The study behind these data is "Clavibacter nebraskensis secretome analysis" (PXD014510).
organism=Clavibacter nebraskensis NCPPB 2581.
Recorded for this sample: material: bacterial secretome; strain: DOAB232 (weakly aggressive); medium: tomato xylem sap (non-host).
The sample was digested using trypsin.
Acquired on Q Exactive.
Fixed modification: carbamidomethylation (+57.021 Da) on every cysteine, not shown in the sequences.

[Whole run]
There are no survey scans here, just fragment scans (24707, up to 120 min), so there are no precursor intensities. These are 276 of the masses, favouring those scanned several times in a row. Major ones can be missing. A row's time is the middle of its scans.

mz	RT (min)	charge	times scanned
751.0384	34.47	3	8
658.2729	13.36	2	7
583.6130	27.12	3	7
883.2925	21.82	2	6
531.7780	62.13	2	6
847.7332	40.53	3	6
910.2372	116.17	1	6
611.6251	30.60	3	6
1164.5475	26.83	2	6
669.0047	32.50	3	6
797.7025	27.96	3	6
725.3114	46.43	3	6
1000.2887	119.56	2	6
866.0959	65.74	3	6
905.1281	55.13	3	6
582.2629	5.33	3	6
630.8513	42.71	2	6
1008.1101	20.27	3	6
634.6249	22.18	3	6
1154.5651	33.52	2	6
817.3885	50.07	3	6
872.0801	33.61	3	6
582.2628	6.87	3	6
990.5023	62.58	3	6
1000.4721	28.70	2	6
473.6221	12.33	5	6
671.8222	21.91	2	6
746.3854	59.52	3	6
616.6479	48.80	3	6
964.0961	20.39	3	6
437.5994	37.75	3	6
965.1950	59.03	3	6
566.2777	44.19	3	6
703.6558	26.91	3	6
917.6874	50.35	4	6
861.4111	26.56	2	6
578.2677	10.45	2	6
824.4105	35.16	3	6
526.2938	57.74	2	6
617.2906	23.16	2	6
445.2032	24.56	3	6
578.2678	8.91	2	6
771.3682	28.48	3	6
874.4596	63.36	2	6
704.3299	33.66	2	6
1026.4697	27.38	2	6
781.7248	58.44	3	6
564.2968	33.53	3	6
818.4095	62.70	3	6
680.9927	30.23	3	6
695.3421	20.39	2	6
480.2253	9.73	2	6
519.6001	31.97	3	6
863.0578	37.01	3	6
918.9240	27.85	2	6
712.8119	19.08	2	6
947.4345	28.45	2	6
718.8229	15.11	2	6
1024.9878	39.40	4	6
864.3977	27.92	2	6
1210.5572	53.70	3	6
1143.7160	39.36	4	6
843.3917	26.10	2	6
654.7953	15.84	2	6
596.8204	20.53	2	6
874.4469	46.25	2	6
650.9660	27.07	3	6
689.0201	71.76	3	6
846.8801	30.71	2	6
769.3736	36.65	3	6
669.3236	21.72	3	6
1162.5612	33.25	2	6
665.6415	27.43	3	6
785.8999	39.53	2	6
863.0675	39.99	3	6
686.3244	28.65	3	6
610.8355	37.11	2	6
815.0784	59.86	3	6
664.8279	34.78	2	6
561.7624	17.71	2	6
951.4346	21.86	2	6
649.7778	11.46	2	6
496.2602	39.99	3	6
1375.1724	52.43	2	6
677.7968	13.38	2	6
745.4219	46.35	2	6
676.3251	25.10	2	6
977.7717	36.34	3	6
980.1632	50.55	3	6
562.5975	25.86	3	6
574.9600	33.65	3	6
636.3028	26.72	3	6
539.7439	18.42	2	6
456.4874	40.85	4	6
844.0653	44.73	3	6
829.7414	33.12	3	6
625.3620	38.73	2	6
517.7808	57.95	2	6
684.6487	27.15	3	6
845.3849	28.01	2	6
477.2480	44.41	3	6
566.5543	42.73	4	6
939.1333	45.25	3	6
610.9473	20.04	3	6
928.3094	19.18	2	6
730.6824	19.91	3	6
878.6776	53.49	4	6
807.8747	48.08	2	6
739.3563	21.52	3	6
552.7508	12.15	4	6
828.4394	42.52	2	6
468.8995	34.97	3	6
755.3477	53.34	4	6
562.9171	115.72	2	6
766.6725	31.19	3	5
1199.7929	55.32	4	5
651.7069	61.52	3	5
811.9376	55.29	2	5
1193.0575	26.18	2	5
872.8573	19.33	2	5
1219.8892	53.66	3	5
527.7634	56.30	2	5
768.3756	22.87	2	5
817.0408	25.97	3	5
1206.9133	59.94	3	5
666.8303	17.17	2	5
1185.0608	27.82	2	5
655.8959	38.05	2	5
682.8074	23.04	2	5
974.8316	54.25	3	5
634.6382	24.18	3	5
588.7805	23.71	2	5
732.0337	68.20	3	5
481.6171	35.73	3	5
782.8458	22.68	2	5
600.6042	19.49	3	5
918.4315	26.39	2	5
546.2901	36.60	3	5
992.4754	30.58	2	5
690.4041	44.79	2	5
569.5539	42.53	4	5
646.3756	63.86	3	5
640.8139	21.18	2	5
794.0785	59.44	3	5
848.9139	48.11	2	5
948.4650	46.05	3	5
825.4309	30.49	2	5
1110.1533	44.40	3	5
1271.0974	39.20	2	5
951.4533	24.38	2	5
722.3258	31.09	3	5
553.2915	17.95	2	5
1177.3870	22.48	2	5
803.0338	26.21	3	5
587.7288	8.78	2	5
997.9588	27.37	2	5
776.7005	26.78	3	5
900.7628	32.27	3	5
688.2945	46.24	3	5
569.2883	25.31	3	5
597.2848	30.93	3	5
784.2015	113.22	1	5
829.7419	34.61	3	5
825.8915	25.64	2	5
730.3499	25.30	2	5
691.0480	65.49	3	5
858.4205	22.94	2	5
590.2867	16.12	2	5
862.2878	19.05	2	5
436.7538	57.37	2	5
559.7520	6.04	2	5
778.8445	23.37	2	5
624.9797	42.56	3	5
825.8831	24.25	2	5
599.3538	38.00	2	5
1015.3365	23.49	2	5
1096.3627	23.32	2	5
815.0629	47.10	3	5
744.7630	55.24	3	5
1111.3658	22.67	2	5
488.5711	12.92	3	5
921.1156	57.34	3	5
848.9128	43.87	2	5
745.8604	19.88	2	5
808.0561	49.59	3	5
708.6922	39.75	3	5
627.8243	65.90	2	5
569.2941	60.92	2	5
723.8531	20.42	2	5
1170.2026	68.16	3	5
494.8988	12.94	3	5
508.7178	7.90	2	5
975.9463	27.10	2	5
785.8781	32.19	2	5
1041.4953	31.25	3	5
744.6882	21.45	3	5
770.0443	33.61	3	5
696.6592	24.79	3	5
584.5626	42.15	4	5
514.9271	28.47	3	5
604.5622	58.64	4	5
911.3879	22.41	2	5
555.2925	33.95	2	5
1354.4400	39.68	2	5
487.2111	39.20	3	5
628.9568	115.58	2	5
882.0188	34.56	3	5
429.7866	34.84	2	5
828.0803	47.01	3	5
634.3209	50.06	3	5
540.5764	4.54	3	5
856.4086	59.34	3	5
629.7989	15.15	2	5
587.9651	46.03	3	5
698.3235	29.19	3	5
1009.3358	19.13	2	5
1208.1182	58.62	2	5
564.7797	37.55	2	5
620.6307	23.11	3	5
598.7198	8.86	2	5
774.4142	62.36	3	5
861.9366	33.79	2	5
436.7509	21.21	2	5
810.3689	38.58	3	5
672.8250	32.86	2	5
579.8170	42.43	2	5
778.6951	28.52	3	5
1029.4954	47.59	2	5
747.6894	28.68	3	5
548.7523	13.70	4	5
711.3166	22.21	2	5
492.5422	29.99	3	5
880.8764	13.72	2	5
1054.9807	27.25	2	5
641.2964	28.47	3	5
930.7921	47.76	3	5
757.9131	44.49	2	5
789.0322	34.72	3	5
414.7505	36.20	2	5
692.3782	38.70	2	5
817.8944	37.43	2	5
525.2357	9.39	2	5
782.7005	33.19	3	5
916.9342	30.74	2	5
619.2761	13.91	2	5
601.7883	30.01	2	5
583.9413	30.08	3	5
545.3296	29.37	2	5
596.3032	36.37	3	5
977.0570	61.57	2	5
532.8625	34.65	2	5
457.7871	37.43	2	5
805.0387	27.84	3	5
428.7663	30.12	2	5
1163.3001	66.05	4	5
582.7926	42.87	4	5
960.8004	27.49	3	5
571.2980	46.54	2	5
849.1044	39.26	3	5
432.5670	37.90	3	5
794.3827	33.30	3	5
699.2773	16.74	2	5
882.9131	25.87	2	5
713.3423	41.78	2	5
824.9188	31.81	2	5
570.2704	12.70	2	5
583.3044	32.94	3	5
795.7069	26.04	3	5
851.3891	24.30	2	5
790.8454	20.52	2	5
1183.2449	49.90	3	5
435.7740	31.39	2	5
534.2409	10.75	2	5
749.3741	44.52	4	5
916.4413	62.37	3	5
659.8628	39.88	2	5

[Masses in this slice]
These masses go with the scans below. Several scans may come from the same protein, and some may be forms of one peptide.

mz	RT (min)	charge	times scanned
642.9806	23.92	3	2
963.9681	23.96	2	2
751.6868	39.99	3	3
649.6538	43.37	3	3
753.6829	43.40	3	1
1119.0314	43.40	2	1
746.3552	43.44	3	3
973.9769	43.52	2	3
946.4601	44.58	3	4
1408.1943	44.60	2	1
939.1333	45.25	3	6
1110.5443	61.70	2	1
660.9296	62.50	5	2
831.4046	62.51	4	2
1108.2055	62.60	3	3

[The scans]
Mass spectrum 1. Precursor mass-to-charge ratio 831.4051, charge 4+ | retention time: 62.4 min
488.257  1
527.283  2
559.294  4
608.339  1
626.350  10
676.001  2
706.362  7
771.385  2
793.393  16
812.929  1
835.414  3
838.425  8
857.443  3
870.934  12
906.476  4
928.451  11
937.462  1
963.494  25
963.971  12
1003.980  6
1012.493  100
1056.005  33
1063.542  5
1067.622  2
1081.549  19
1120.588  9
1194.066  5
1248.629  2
Peak assignments: 488.257 is y5, 559.294 is y6 +A, 706.362 is y7 +F, 793.393 is y8 +S, 906.476 is y9 +L, 963.494 is y10 +G, 771.385 is y16^2, 835.414 is y17^2 +Q, 870.934 is y18^2 +A, 928.451 is y19^2 +D, 963.971 is y20^2 +A, 1012.493 is y21^2 +P, 1056.005 is y22^2 +S, 527.283 is b5, 626.350 is b6 +V, 838.425 is b8 +PD, 1081.549 is b11 +VSG, 1003.980 is y21-17^2, 608.339 is b6-18, 1063.542 is b11-18
Candidate sequences:
- TPTVQVPDVSGMSPADAQSAIEGVGLSFAQGGAR with a sodium ion in place of a proton (+21.982 Da) (unlocalised) [0.90]
Protein: Penicillin-binding protein (pbpD, A0AAI8ZH31)

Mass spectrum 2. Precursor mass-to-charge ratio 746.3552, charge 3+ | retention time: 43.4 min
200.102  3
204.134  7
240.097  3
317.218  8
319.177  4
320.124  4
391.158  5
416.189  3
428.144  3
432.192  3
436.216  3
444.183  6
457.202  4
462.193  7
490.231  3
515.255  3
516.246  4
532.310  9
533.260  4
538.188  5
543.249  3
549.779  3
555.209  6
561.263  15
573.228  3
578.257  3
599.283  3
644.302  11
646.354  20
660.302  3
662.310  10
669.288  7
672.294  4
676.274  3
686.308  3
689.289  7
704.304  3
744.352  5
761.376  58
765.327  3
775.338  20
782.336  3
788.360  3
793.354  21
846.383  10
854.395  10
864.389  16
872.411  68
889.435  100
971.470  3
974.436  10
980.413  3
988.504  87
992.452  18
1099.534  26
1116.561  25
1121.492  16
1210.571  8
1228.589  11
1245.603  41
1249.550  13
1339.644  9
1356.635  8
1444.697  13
Peak assignments: 204.134 is y2 +GK, 317.218 is y3 +I, 532.310 is y5 +SQ, 646.354 is y6 +N, 761.376 is y7 +D, 889.435 is y8 +Q, 988.504 is y9 +V, 1116.561 is y10 +Q, 1245.603 is y11 +E, 1444.697 is y13 +AQ, 200.102 is b3 +AAG, 462.193 is b5 +FD, 561.263 is b6 +V, 662.310 is b7 +T, 793.354 is b8 +M, 864.389 is b9 +A, 992.452 is b10 +Q, 1121.492 is b11 +E, 1249.550 is b12 +Q, 744.352 is y7-17, 872.411 is y8-17, 436.216 is y8-18^2, 971.470 is y9-17, 1099.534 is y10-17, 549.779 is y10-18^2, 1228.589 is y11-17, 1356.635 is y12-17, 444.183 is b5-18, 543.249 is b6-18, 644.302 is b7-18, 775.338 is b8-18, 846.383 is b9-18, 974.436 is b10-18, 320.124 is internal-GFD, 391.158 is internal-AGFD, 432.192 is internal-TMAQ, 457.202 is internal-AQEQ
Candidate sequences:
- AAGFDVTMAQEQVQDNSQIGK [0.99]
Protein: Penicillin-binding protein (pbpD, A0AAI8ZH31)

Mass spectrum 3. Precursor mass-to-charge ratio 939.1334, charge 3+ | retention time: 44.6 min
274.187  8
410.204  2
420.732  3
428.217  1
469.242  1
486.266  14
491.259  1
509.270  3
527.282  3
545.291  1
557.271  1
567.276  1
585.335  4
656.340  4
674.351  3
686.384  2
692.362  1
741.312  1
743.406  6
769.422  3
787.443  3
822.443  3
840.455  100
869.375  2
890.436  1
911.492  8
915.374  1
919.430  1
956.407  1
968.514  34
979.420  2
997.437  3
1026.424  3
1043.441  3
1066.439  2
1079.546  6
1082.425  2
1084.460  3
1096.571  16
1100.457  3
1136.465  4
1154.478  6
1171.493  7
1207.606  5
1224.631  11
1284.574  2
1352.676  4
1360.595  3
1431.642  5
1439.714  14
Peak assignments: 274.187 is y2 +VR, 486.266 is y4 +PD, 585.335 is y5 +V, 686.384 is y6 +T, 743.406 is y7 +G, 840.455 is y8 +P, 420.732 is y8^2, 911.492 is y9 +A, 968.514 is y10 +G, 1096.571 is y11 +Q, 1224.631 is y12 +Q, 1439.714 is y14 +SQ, 890.436 is y17^2 +PDQ, 545.291 is b6, 692.362 is b7 +F, 469.242 is y4-17, 822.443 is y8-18, 1079.546 is y11-17, 1207.606 is y12-17, 428.217 is b5-18, 527.282 is b6-18, 674.351 is b7-18, 567.276 is internal-PGTVPD
Candidate sequences:
- GSTVTVFISSGPDQSQQQGAPGTVPDVR [0.99]
Protein: Penicillin-binding protein (pbpD, A0AAI8ZH31)

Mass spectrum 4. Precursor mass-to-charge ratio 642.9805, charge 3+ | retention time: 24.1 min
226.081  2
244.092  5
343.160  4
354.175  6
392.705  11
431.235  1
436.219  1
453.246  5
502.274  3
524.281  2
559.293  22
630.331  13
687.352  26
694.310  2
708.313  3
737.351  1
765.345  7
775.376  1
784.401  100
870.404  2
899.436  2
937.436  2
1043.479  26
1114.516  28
Peak assignments: 431.235 is y4, 502.274 is y5 +A, 559.293 is y6 +G, 630.331 is y7 +A, 687.352 is y8 +G, 784.401 is y9 +P, 392.705 is y9^2, 899.436 is y10 +D, 1043.479 is y12 +GS, 1114.516 is y13 +A, 775.376 is y18-17^2, 244.092 is b3-18, 343.160 is b4-18, 354.175 is internal-PAGQ, 453.246 is internal-PAGQV, 524.281 is internal-PAGQVA
Candidate sequences:
- SSSVPAGQVAGSDPGAGANAAR [0.90]
Protein: Penicillin-binding protein (pbpD, A0AAI8ZH31)

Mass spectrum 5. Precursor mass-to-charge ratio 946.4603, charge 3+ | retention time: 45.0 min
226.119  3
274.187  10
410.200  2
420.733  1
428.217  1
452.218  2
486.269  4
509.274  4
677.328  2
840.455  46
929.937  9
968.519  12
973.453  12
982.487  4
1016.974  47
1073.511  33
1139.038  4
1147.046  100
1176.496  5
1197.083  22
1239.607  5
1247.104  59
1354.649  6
Peak assignments: 274.187 is y2 +VR, 486.269 is y4 +PD, 840.455 is y8, 420.733 is y8^2, 968.519 is y10 +GA, 929.937 is y18^2, 973.453 is y19^2 +S, 1016.974 is y20^2 +S, 1073.511 is y21^2 +I, 1147.046 is y22^2 +F, 1247.104 is y24^2 +TV, 428.217 is b5-18, 226.119 is internal-GAP
Candidate sequences:
- GSTVTVFISSGPDQSQQQGAPGTVPDVR, carrying a sodium ion in place of a proton (+21.982 Da) at an undetermined site [0.40]
Protein: Penicillin-binding protein (pbpD, A0AAI8ZH31), if the peptide is right

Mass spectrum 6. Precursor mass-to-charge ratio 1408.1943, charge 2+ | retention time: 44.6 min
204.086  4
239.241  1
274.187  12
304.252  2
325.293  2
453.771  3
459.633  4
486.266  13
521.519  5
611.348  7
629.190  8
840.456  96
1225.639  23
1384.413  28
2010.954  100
Same neutral mass as scan 3, at another charge and at about the same time. Shared peaks include scan 3's y2, y4 and y8.
Peak assignments: 274.187 is y2 +VR, 486.266 is y4 +PD, 840.456 is y8, 2010.954 is y20
Candidate sequences:
- GSTVTVFISSGPDQSQQQGAPGTVPDVR [0.60]
Protein: Penicillin-binding protein (pbpD, A0AAI8ZH31), if the peptide is right

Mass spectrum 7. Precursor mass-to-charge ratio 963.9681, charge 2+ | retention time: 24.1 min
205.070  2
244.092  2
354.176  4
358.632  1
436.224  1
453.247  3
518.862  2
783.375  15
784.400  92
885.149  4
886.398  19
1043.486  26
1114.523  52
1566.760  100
The same neutral mass as scan 4, in a different charge state and at about the same time. Shared peaks include scan 4's y9, y12 and y13.
Peak assignments: 784.400 is y9, 1043.486 is y12 +GSD, 1114.523 is y13 +A, 1566.760 is y18, 244.092 is b3-18, 354.176 is internal-PAGQ, 453.247 is internal-PAGQV
Candidate sequences:
- SSSVPAGQVAGSDPGAGANAAR [0.60]
Protein: Penicillin-binding protein (pbpD, A0AAI8ZH31), if the peptide is right

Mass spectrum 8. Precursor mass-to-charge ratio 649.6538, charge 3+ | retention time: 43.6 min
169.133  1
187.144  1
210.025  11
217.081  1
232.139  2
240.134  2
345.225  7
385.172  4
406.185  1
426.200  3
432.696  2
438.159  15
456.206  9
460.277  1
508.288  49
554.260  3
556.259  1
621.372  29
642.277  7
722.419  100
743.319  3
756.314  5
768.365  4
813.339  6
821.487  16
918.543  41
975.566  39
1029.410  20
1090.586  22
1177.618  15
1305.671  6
Peak assignments: 232.139 is y2 +GR, 345.225 is y3 +I, 508.288 is y4 +Y, 621.372 is y5 +L, 722.419 is y6 +T, 821.487 is y7 +V, 918.543 is y8 +P, 975.566 is y9 +G, 1090.586 is y10 +D, 1177.618 is y11 +S, 1305.671 is y12 +Q, 217.081 is b2 +TD, 385.172 is b4 +PA, 456.206 is b5 +A, 642.277 is b7 +GE, 1029.410 is b11, 240.134 is internal-PAA, 426.200 is internal-PAAGE, 554.260 is internal-PAAGEQ
Candidate sequences:
- TDPAAGEQSDGPVTLYIGR [0.99]
Protein: Penicillin-binding protein (pbpD, A0AAI8ZH31)

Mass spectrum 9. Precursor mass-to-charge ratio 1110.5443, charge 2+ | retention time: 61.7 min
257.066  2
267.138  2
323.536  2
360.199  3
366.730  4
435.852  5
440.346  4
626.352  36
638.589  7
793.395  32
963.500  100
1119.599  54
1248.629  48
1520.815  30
Peak assignments: 360.199 is y4, 793.395 is y8, 963.500 is y10 +GL, 1119.599 is y12 +GV, 1248.629 is y13 +E
Candidate sequences:
- MSPADAQSAIEGVGLSFAQGGAR [0.60]
Protein: Penicillin-binding protein (pbpD, A0AAI8ZH31), if the peptide is right

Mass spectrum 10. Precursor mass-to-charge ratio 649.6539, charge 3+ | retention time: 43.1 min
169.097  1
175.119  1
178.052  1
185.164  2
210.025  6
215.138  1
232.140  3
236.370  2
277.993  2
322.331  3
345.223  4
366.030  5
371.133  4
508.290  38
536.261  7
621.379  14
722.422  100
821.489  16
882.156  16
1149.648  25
Same precursor as scan 8. Recurring here: scan 8's y2, y3, y4, y5, y6 and y7.
Peak assignments: 175.119 is y1 +R, 232.140 is y2 +G, 345.223 is y3 +I, 508.290 is y4 +Y, 621.379 is y5 +L, 722.422 is y6 +T, 821.489 is y7 +V, 169.097 is internal-PA, 215.138 is internal-TL
Candidate sequences:
- TDPAAGEQSDGPVTLYIGR [0.90]
Protein: Penicillin-binding protein (pbpD, A0AAI8ZH31)

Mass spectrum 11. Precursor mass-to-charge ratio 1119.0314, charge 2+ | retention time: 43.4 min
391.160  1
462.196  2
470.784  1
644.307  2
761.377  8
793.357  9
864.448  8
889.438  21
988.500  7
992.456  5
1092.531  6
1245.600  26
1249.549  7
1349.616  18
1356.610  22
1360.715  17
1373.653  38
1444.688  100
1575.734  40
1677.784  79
The same neutral mass as scan 2, at another charge and at about the same time. The peaks in common include scan 2's b8, b10, b12, y7, y8, y9, y11 and y13.
Peak assignments: 761.377 is y7, 889.438 is y8 +Q, 988.500 is y9 +V, 1245.600 is y11 +EQ, 1373.653 is y12 +Q, 1444.688 is y13 +A, 1575.734 is y14 +M, 462.196 is b5, 793.357 is b8 +VTM, 992.456 is b10 +AQ, 1249.549 is b12 +EQ, 1356.610 is y12-17, 644.307 is b7-18, 391.160 is internal-AGFD
Candidate sequences:
- AAGFDVTMAQEQVQDNSQIGK [0.90]
Protein: Penicillin-binding protein (pbpD, A0AAI8ZH31)

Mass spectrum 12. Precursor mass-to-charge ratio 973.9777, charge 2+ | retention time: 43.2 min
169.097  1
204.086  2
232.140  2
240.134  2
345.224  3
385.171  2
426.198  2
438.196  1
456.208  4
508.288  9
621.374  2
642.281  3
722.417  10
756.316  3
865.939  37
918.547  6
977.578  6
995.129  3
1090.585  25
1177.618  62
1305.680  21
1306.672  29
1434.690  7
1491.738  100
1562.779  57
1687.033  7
The same neutral mass as scan 10, at another charge and at about the same time. The peaks in common include that scan's y2, y3, y4, y5 and y6.
Peak assignments: 232.140 is y2 +GR, 345.224 is y3 +I, 508.288 is y4 +Y, 621.374 is y5 +L, 722.417 is y6 +T, 918.547 is y8 +PV, 1090.585 is y10 +DG, 1177.618 is y11 +S, 1305.680 is y12 +Q, 1491.738 is y14 +GE, 1562.779 is y15 +A, 865.939 is y17^2 +PA, 385.171 is b4, 456.208 is b5 +A, 438.196 is b5-18, 169.097 is internal-PA, 240.134 is internal-PAA, 426.198 is internal-PAAGE, 1306.672 is y12 isotope
Candidate sequences:
- TDPAAGEQSDGPVTLYIGR [0.99]
Protein: Penicillin-binding protein (pbpD, A0AAI8ZH31)

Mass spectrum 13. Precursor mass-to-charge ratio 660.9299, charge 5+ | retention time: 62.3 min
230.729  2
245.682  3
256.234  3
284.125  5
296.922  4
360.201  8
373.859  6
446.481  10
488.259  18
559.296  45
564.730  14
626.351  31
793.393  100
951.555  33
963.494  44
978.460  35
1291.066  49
Compared with scan 1, this peptide measures about 21.98 Da lighter. The peaks in common include scan 1's b6, y5, y6, y8 and y10.
Peak assignments: 360.201 is y4, 488.259 is y5 +Q, 559.296 is y6 +A, 793.393 is y8 +SF, 963.494 is y10 +GL, 626.351 is b6, 284.125 is internal-PAD
Candidate sequences:
- TPTVQVPDVSGMSPADAQSAIEGVGLSFAQGGAR [0.60]
Protein: Penicillin-binding protein (pbpD, A0AAI8ZH31), if the peptide is right

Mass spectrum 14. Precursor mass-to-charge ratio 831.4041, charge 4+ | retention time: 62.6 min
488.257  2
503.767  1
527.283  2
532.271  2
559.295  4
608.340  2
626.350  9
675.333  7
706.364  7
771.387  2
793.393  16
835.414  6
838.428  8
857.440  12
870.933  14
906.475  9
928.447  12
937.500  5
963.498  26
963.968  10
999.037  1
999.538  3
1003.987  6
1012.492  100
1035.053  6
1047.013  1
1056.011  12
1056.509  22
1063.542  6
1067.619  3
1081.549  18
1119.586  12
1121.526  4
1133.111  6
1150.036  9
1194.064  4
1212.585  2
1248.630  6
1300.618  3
The same precursor as scan 1 and at about the same time. The peaks in common include scan 1's y10, y16^2, y17^2, y18^2, y19^2, y20^2, y21^2 and y22^2.
Peak assignments: 488.257 is y5, 559.295 is y6 +A, 706.364 is y7 +F, 793.393 is y8 +S, 906.475 is y9 +L, 963.498 is y10 +G, 1119.586 is y12 +GV, 771.387 is y16^2, 835.414 is y17^2 +Q, 870.933 is y18^2 +A, 928.447 is y19^2 +D, 963.968 is y20^2 +A, 1012.492 is y21^2 +P, 1056.011 is y22^2 +S, 1121.526 is y23^2 +M, 1150.036 is y24^2 +G, 527.283 is b5, 626.350 is b6 +V, 838.428 is b8 +PD, 937.500 is b9 +V, 1081.549 is b11 +SG, 1212.585 is b12 +M, 1003.987 is y21-17^2, 1047.013 is y22-18^2, 608.340 is b6-18, 1063.542 is b11-18, 1056.509 is y22^2 isotope
Candidate sequences:
- TPTVQVPDVSGMSPADAQSAIEGVGLSFAQGGAR with a sodium ion in place of a proton (+21.982 Da) (unlocalised) [0.90]
Protein: Penicillin-binding protein (pbpD, A0AAI8ZH31)

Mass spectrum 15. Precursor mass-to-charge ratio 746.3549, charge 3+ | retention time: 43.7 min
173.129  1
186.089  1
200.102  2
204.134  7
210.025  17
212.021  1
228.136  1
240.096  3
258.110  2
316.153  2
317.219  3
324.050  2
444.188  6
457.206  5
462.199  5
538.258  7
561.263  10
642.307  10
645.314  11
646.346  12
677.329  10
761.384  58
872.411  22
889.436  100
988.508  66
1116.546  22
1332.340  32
Same precursor as scan 2 and at about the same time. The peaks in common include that scan's b6, y2, y3, y6, y7, y8, y9 and y10.
Peak assignments: 204.134 is y2 +GK, 317.219 is y3 +I, 646.346 is y6 +NSQ, 761.384 is y7 +D, 889.436 is y8 +Q, 988.508 is y9 +V, 1116.546 is y10 +Q, 200.102 is b3 +AAG, 462.199 is b5 +FD, 561.263 is b6 +V, 872.411 is y8-17, 444.188 is b5-18, 228.136 is internal-QV, 240.096 is internal-QE-18, 258.110 is internal-QE, 457.206 is internal-AQEQ
Candidate sequences:
- AAGFDVTMAQEQVQDNSQIGK [0.99]
Protein: Penicillin-binding protein (pbpD, A0AAI8ZH31)

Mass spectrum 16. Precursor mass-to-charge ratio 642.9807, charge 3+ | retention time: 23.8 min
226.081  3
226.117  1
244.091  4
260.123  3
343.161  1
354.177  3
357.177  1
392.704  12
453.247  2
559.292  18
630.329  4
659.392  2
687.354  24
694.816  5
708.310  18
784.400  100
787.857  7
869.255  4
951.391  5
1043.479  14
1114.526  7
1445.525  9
Same precursor as scan 4 and at about the same time. Recurring here: that scan's y6, y7, y8, y9, y9^2, y12 and y13.
Peak assignments: 559.292 is y6, 630.329 is y7 +A, 687.354 is y8 +G, 784.400 is y9 +P, 392.704 is y9^2, 1043.479 is y12 +GSD, 1114.526 is y13 +A, 244.091 is b3-18, 343.161 is b4-18, 226.117 is internal-PAG, 354.177 is internal-PAGQ, 453.247 is internal-PAGQV
Candidate sequences:
- SSSVPAGQVAGSDPGAGANAAR [0.90]
Protein: Penicillin-binding protein (pbpD, A0AAI8ZH31)

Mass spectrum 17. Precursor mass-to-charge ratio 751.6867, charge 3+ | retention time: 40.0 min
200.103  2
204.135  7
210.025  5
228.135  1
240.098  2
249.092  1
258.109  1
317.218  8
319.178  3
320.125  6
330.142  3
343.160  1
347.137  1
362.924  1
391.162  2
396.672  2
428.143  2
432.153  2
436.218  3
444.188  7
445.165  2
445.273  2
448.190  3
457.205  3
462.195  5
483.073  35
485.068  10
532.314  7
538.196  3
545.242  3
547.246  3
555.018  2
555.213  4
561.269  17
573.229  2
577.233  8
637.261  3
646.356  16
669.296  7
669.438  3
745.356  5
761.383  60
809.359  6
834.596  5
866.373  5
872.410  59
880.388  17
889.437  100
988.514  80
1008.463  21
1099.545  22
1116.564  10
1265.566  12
Against scan 11, the neutral mass is about 15.99 Da heavier. Shared peaks include that scan's b5, y7, y8 and y9. Shifted by that mass: that scan's b8 to 809.359, b10 to 1008.463, b12 to 1265.566.
Peak assignments: 204.135 is y2 +GK, 317.218 is y3 +I, 445.273 is y4 +Q, 532.314 is y5 +S, 646.356 is y6 +N, 761.383 is y7 +D, 889.437 is y8 +Q, 988.514 is y9 +V, 1116.564 is y10 +Q, 200.103 is b3 +AAG, 462.195 is b5 +FD, 561.269 is b6 +V, 809.359 is b8 +TM[Oxidation], 880.388 is b9 +A, 1008.463 is b10 +Q, 1265.566 is b12 +EQ, 872.410 is y8-17, 436.218 is y8-18^2, 1099.545 is y10-17, 444.188 is b5-18, 745.356 is b8-64, 228.135 is internal-QV, 240.098 is internal-QE-18, 249.092 is internal-TM[Oxidation], 258.109 is internal-QE, 320.125 is internal-GFD, 330.142 is internal-NSQ, 343.160 is internal-VQD, 347.137 is internal-M[Oxidation]AQ, 391.162 is internal-AGFD, 448.190 is internal-TM[Oxidation]AQ, 457.205 is internal-AQEQ
Candidate sequences:
- AAGFDVTM[Oxidation]AQEQVQDNSQIGK [0.99]
Protein: Penicillin-binding protein (pbpD, A0AAI8ZH31)

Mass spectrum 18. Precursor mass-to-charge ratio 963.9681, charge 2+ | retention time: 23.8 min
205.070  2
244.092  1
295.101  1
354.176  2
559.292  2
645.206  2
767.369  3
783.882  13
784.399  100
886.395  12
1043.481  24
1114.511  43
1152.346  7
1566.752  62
Same neutral mass as scan 16, at another charge and at about the same time. Recurring here: that scan's y6, y9, y12 and y13.
Peak assignments: 559.292 is y6, 784.399 is y9 +PGA, 1043.481 is y12 +GSD, 1114.511 is y13 +A, 1566.752 is y18, 783.882 is y18^2, 767.369 is y9-17, 244.092 is b3-18, 354.176 is internal-PAGQ
Candidate sequences:
- SSSVPAGQVAGSDPGAGANAAR [0.60]
Protein: Penicillin-binding protein (pbpD, A0AAI8ZH31), if the peptide is right

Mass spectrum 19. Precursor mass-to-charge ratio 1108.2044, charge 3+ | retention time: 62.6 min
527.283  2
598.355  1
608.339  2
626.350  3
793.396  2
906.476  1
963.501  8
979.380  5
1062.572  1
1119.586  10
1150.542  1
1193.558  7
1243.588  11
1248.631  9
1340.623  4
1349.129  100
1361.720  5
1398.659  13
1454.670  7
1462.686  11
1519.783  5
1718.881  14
Peak assignments: 793.396 is y8, 906.476 is y9 +L, 963.501 is y10 +G, 1062.572 is y11 +V, 1119.586 is y12 +G, 1248.631 is y13 +E, 1361.720 is y14 +I, 1519.783 is y16 +SA, 1718.881 is y18 +AQ, 1193.558 is y25^2, 1349.129 is y28^2 +PDV, 1398.659 is y29^2 +V, 1462.686 is y30^2 +Q, 527.283 is b5, 626.350 is b6 +V, 1340.623 is y28-17^2, 608.339 is b6-18, 598.355 is a6
Candidate sequences:
- TPTVQVPDVSGMSPADAQSAIEGVGLSFAQGGAR with a sodium ion in place of a proton (+21.982 Da); the site is not settled [0.40]
Protein: Penicillin-binding protein (pbpD, A0AAI8ZH31), if the peptide is right

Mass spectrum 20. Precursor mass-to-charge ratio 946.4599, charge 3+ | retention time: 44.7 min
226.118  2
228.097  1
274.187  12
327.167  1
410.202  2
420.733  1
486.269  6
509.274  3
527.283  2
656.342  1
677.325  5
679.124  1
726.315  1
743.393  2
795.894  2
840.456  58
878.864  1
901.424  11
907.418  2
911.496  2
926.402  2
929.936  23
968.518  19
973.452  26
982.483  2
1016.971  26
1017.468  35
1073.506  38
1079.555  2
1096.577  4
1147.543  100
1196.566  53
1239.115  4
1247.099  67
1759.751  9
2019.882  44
Relative to scan 3, the neutral mass is about 21.98 Da heavier. The peaks in common include scan 3's y2, y4, y7, y8, y8^2, y9, y10 and y11. Moved by the same mass, divided by the ion's charge: scan 3's y17^2 to 901.424.
Peak assignments: 274.187 is y2 +VR, 486.269 is y4 +PD, 743.393 is y7 +GTV, 840.456 is y8 +P, 420.733 is y8^2, 911.496 is y9 +A, 968.518 is y10 +G, 1096.577 is y11 +Q, 901.424 is y17^2, 929.936 is y18^2 +G, 973.452 is y19^2 +S, 1016.971 is y20^2 +S, 1073.506 is y21^2 +I, 1196.566 is y23^2 +VF, 1247.099 is y24^2 +T, 1079.555 is y11-17, 228.097 is b3-18, 327.167 is b4-18, 527.283 is b6-18, 226.118 is internal-GAP, 1017.468 is y20^2 isotope
Candidate sequences:
- GSTVTVFISSGPDQSQQQGAPGTVPDVR and a sodium ion in place of a proton (+21.982 Da), position not fixed by the fragments [0.90]
Protein: Penicillin-binding protein (pbpD, A0AAI8ZH31)

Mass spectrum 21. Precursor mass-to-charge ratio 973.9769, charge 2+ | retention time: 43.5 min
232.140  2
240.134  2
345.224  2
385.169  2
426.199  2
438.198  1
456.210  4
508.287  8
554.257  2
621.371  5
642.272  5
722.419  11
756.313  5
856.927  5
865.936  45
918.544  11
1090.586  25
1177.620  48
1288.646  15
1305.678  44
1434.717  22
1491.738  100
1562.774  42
Same neutral mass as scan 8, at another charge and at about the same time. The peaks in common include scan 8's y3, y4, y5, y6, y8, y10, y11 and y12.
Peak assignments: 232.140 is y2 +GR, 345.224 is y3 +I, 508.287 is y4 +Y, 621.371 is y5 +L, 722.419 is y6 +T, 918.544 is y8 +PV, 1090.586 is y10 +DG, 1177.620 is y11 +S, 1305.678 is y12 +Q, 1434.717 is y13 +E, 1491.738 is y14 +G, 1562.774 is y15 +A, 865.936 is y17^2 +PA, 385.169 is b4, 456.210 is b5 +A, 642.272 is b7 +GE, 1288.646 is y12-17, 856.927 is y17-18^2, 438.198 is b5-18, 240.134 is internal-PAA, 426.199 is internal-PAAGE, 554.257 is internal-PAAGEQ
Candidate sequences:
- TDPAAGEQSDGPVTLYIGR [0.99]
Protein: Penicillin-binding protein (pbpD, A0AAI8ZH31)

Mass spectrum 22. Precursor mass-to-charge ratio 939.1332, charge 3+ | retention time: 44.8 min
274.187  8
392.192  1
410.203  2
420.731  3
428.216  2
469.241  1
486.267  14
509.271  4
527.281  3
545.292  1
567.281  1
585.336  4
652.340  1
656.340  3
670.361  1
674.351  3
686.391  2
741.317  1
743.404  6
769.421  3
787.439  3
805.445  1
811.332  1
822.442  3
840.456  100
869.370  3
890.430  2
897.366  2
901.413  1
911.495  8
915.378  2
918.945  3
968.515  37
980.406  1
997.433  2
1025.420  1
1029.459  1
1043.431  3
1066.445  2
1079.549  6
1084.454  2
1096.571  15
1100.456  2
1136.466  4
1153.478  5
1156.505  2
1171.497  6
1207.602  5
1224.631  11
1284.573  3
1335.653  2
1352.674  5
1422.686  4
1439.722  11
Same precursor as scan 3 and at about the same time. Shared peaks include that scan's y8, y8^2, y9, y10, y11, y12, y14 and y17^2.
Peak assignments: 274.187 is y2 +VR, 486.267 is y4 +PD, 585.336 is y5 +V, 743.404 is y7 +GT, 840.456 is y8 +P, 420.731 is y8^2, 911.495 is y9 +A, 968.515 is y10 +G, 1096.571 is y11 +Q, 1224.631 is y12 +Q, 1439.722 is y14 +SQ, 890.430 is y17^2 +PDQ, 918.945 is y18^2 +G, 545.292 is b6, 805.445 is b8 +FI, 469.241 is y4-17, 822.442 is y8-18, 1079.549 is y11-17, 1207.602 is y12-17, 1335.653 is y13-17, 1422.686 is y14-17, 428.216 is b5-18, 527.281 is b6-18, 674.351 is b7-18, 787.439 is b8-18
Candidate sequences:
- GSTVTVFISSGPDQSQQQGAPGTVPDVR [0.99]
Protein: Penicillin-binding protein (pbpD, A0AAI8ZH31)

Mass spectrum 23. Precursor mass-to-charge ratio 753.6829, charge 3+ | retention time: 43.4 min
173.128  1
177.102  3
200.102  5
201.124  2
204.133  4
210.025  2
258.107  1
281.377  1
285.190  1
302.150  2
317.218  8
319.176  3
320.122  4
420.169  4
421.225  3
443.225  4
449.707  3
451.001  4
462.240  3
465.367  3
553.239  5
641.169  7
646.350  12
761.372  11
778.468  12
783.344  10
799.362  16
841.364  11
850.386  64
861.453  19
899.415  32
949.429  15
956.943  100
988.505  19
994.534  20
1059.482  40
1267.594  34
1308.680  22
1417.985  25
Compared with scan 11, this peptide measures about 21.98 Da heavier. The peaks in common include that scan's y7 and y9. Shifted by that mass: scan 11's y11 to 1267.594.
Peak assignments: 204.133 is y2 +GK, 317.218 is y3 +I, 646.350 is y6 +NSQ, 761.372 is y7 +D, 988.505 is y9 +VQ, 1267.594 is y11 +E[Cation:Na]Q, 799.362 is y14^2 +MAQ, 899.415 is y16^2 +VT, 956.943 is y17^2 +D, 200.102 is b3 +AAG, 841.364 is y15-17^2, 173.128 is internal-VT-28, 201.124 is internal-VT, 320.122 is internal-GFD, 443.225 is internal-NSQI
Candidate sequences:
- AAGFDVTMAQEQVQDNSQIGK and a sodium ion in place of a proton (+21.982 Da), position not fixed by the fragments [0.90]
Protein: Penicillin-binding protein (pbpD, A0AAI8ZH31)

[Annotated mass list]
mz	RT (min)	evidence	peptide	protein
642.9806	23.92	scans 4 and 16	SSSVPAGQVAGSDPGAGANAAR	pbpD
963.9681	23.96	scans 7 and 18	SSSVPAGQVAGSDPGAGANAAR (uncertain)	pbpD, if the peptide is right
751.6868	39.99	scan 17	AAGFDVTM[Oxidation]AQEQVQDNSQIGK	pbpD
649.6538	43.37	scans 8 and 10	TDPAAGEQSDGPVTLYIGR	pbpD
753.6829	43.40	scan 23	AAGFDVTMAQEQVQDNSQIGK and a sodium ion in place of a proton (+21.982 Da), position not fixed by the fragments	pbpD
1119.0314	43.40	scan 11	AAGFDVTMAQEQVQDNSQIGK	pbpD
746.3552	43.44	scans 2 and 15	AAGFDVTMAQEQVQDNSQIGK	pbpD
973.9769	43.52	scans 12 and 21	TDPAAGEQSDGPVTLYIGR	pbpD
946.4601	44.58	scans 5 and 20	GSTVTVFISSGPDQSQQQGAPGTVPDVR with a sodium ion in place of a proton (+21.982 Da); the site is not settled	pbpD
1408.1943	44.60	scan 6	GSTVTVFISSGPDQSQQQGAPGTVPDVR (uncertain)	pbpD, if the peptide is right
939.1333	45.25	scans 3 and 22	GSTVTVFISSGPDQSQQQGAPGTVPDVR	pbpD
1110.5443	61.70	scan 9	MSPADAQSAIEGVGLSFAQGGAR (uncertain)	pbpD, if the peptide is right
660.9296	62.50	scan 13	TPTVQVPDVSGMSPADAQSAIEGVGLSFAQGGAR (uncertain)	pbpD, if the peptide is right
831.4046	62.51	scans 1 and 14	TPTVQVPDVSGMSPADAQSAIEGVGLSFAQGGAR, carrying a sodium ion in place of a proton (+21.982 Da) at an undetermined site	pbpD
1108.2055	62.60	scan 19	TPTVQVPDVSGMSPADAQSAIEGVGLSFAQGGAR with a sodium ion in place of a proton (+21.982 Da) (unlocalised) (only a guess)	pbpD, if the peptide is right

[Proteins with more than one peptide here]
- Scans 1, 2, 3, 4, 8, 10, 11, 12, 14, 15, 16, 17, 20, 21, 22 and 23: 5 peptides of Penicillin-binding protein (pbpD, A0AAI8ZH31). These scans cover residues 706-789, 802-822 and 826-844 of its 845 residues. Scans 5, 6, 7, 9, 13, 18 and 19 may belong here too.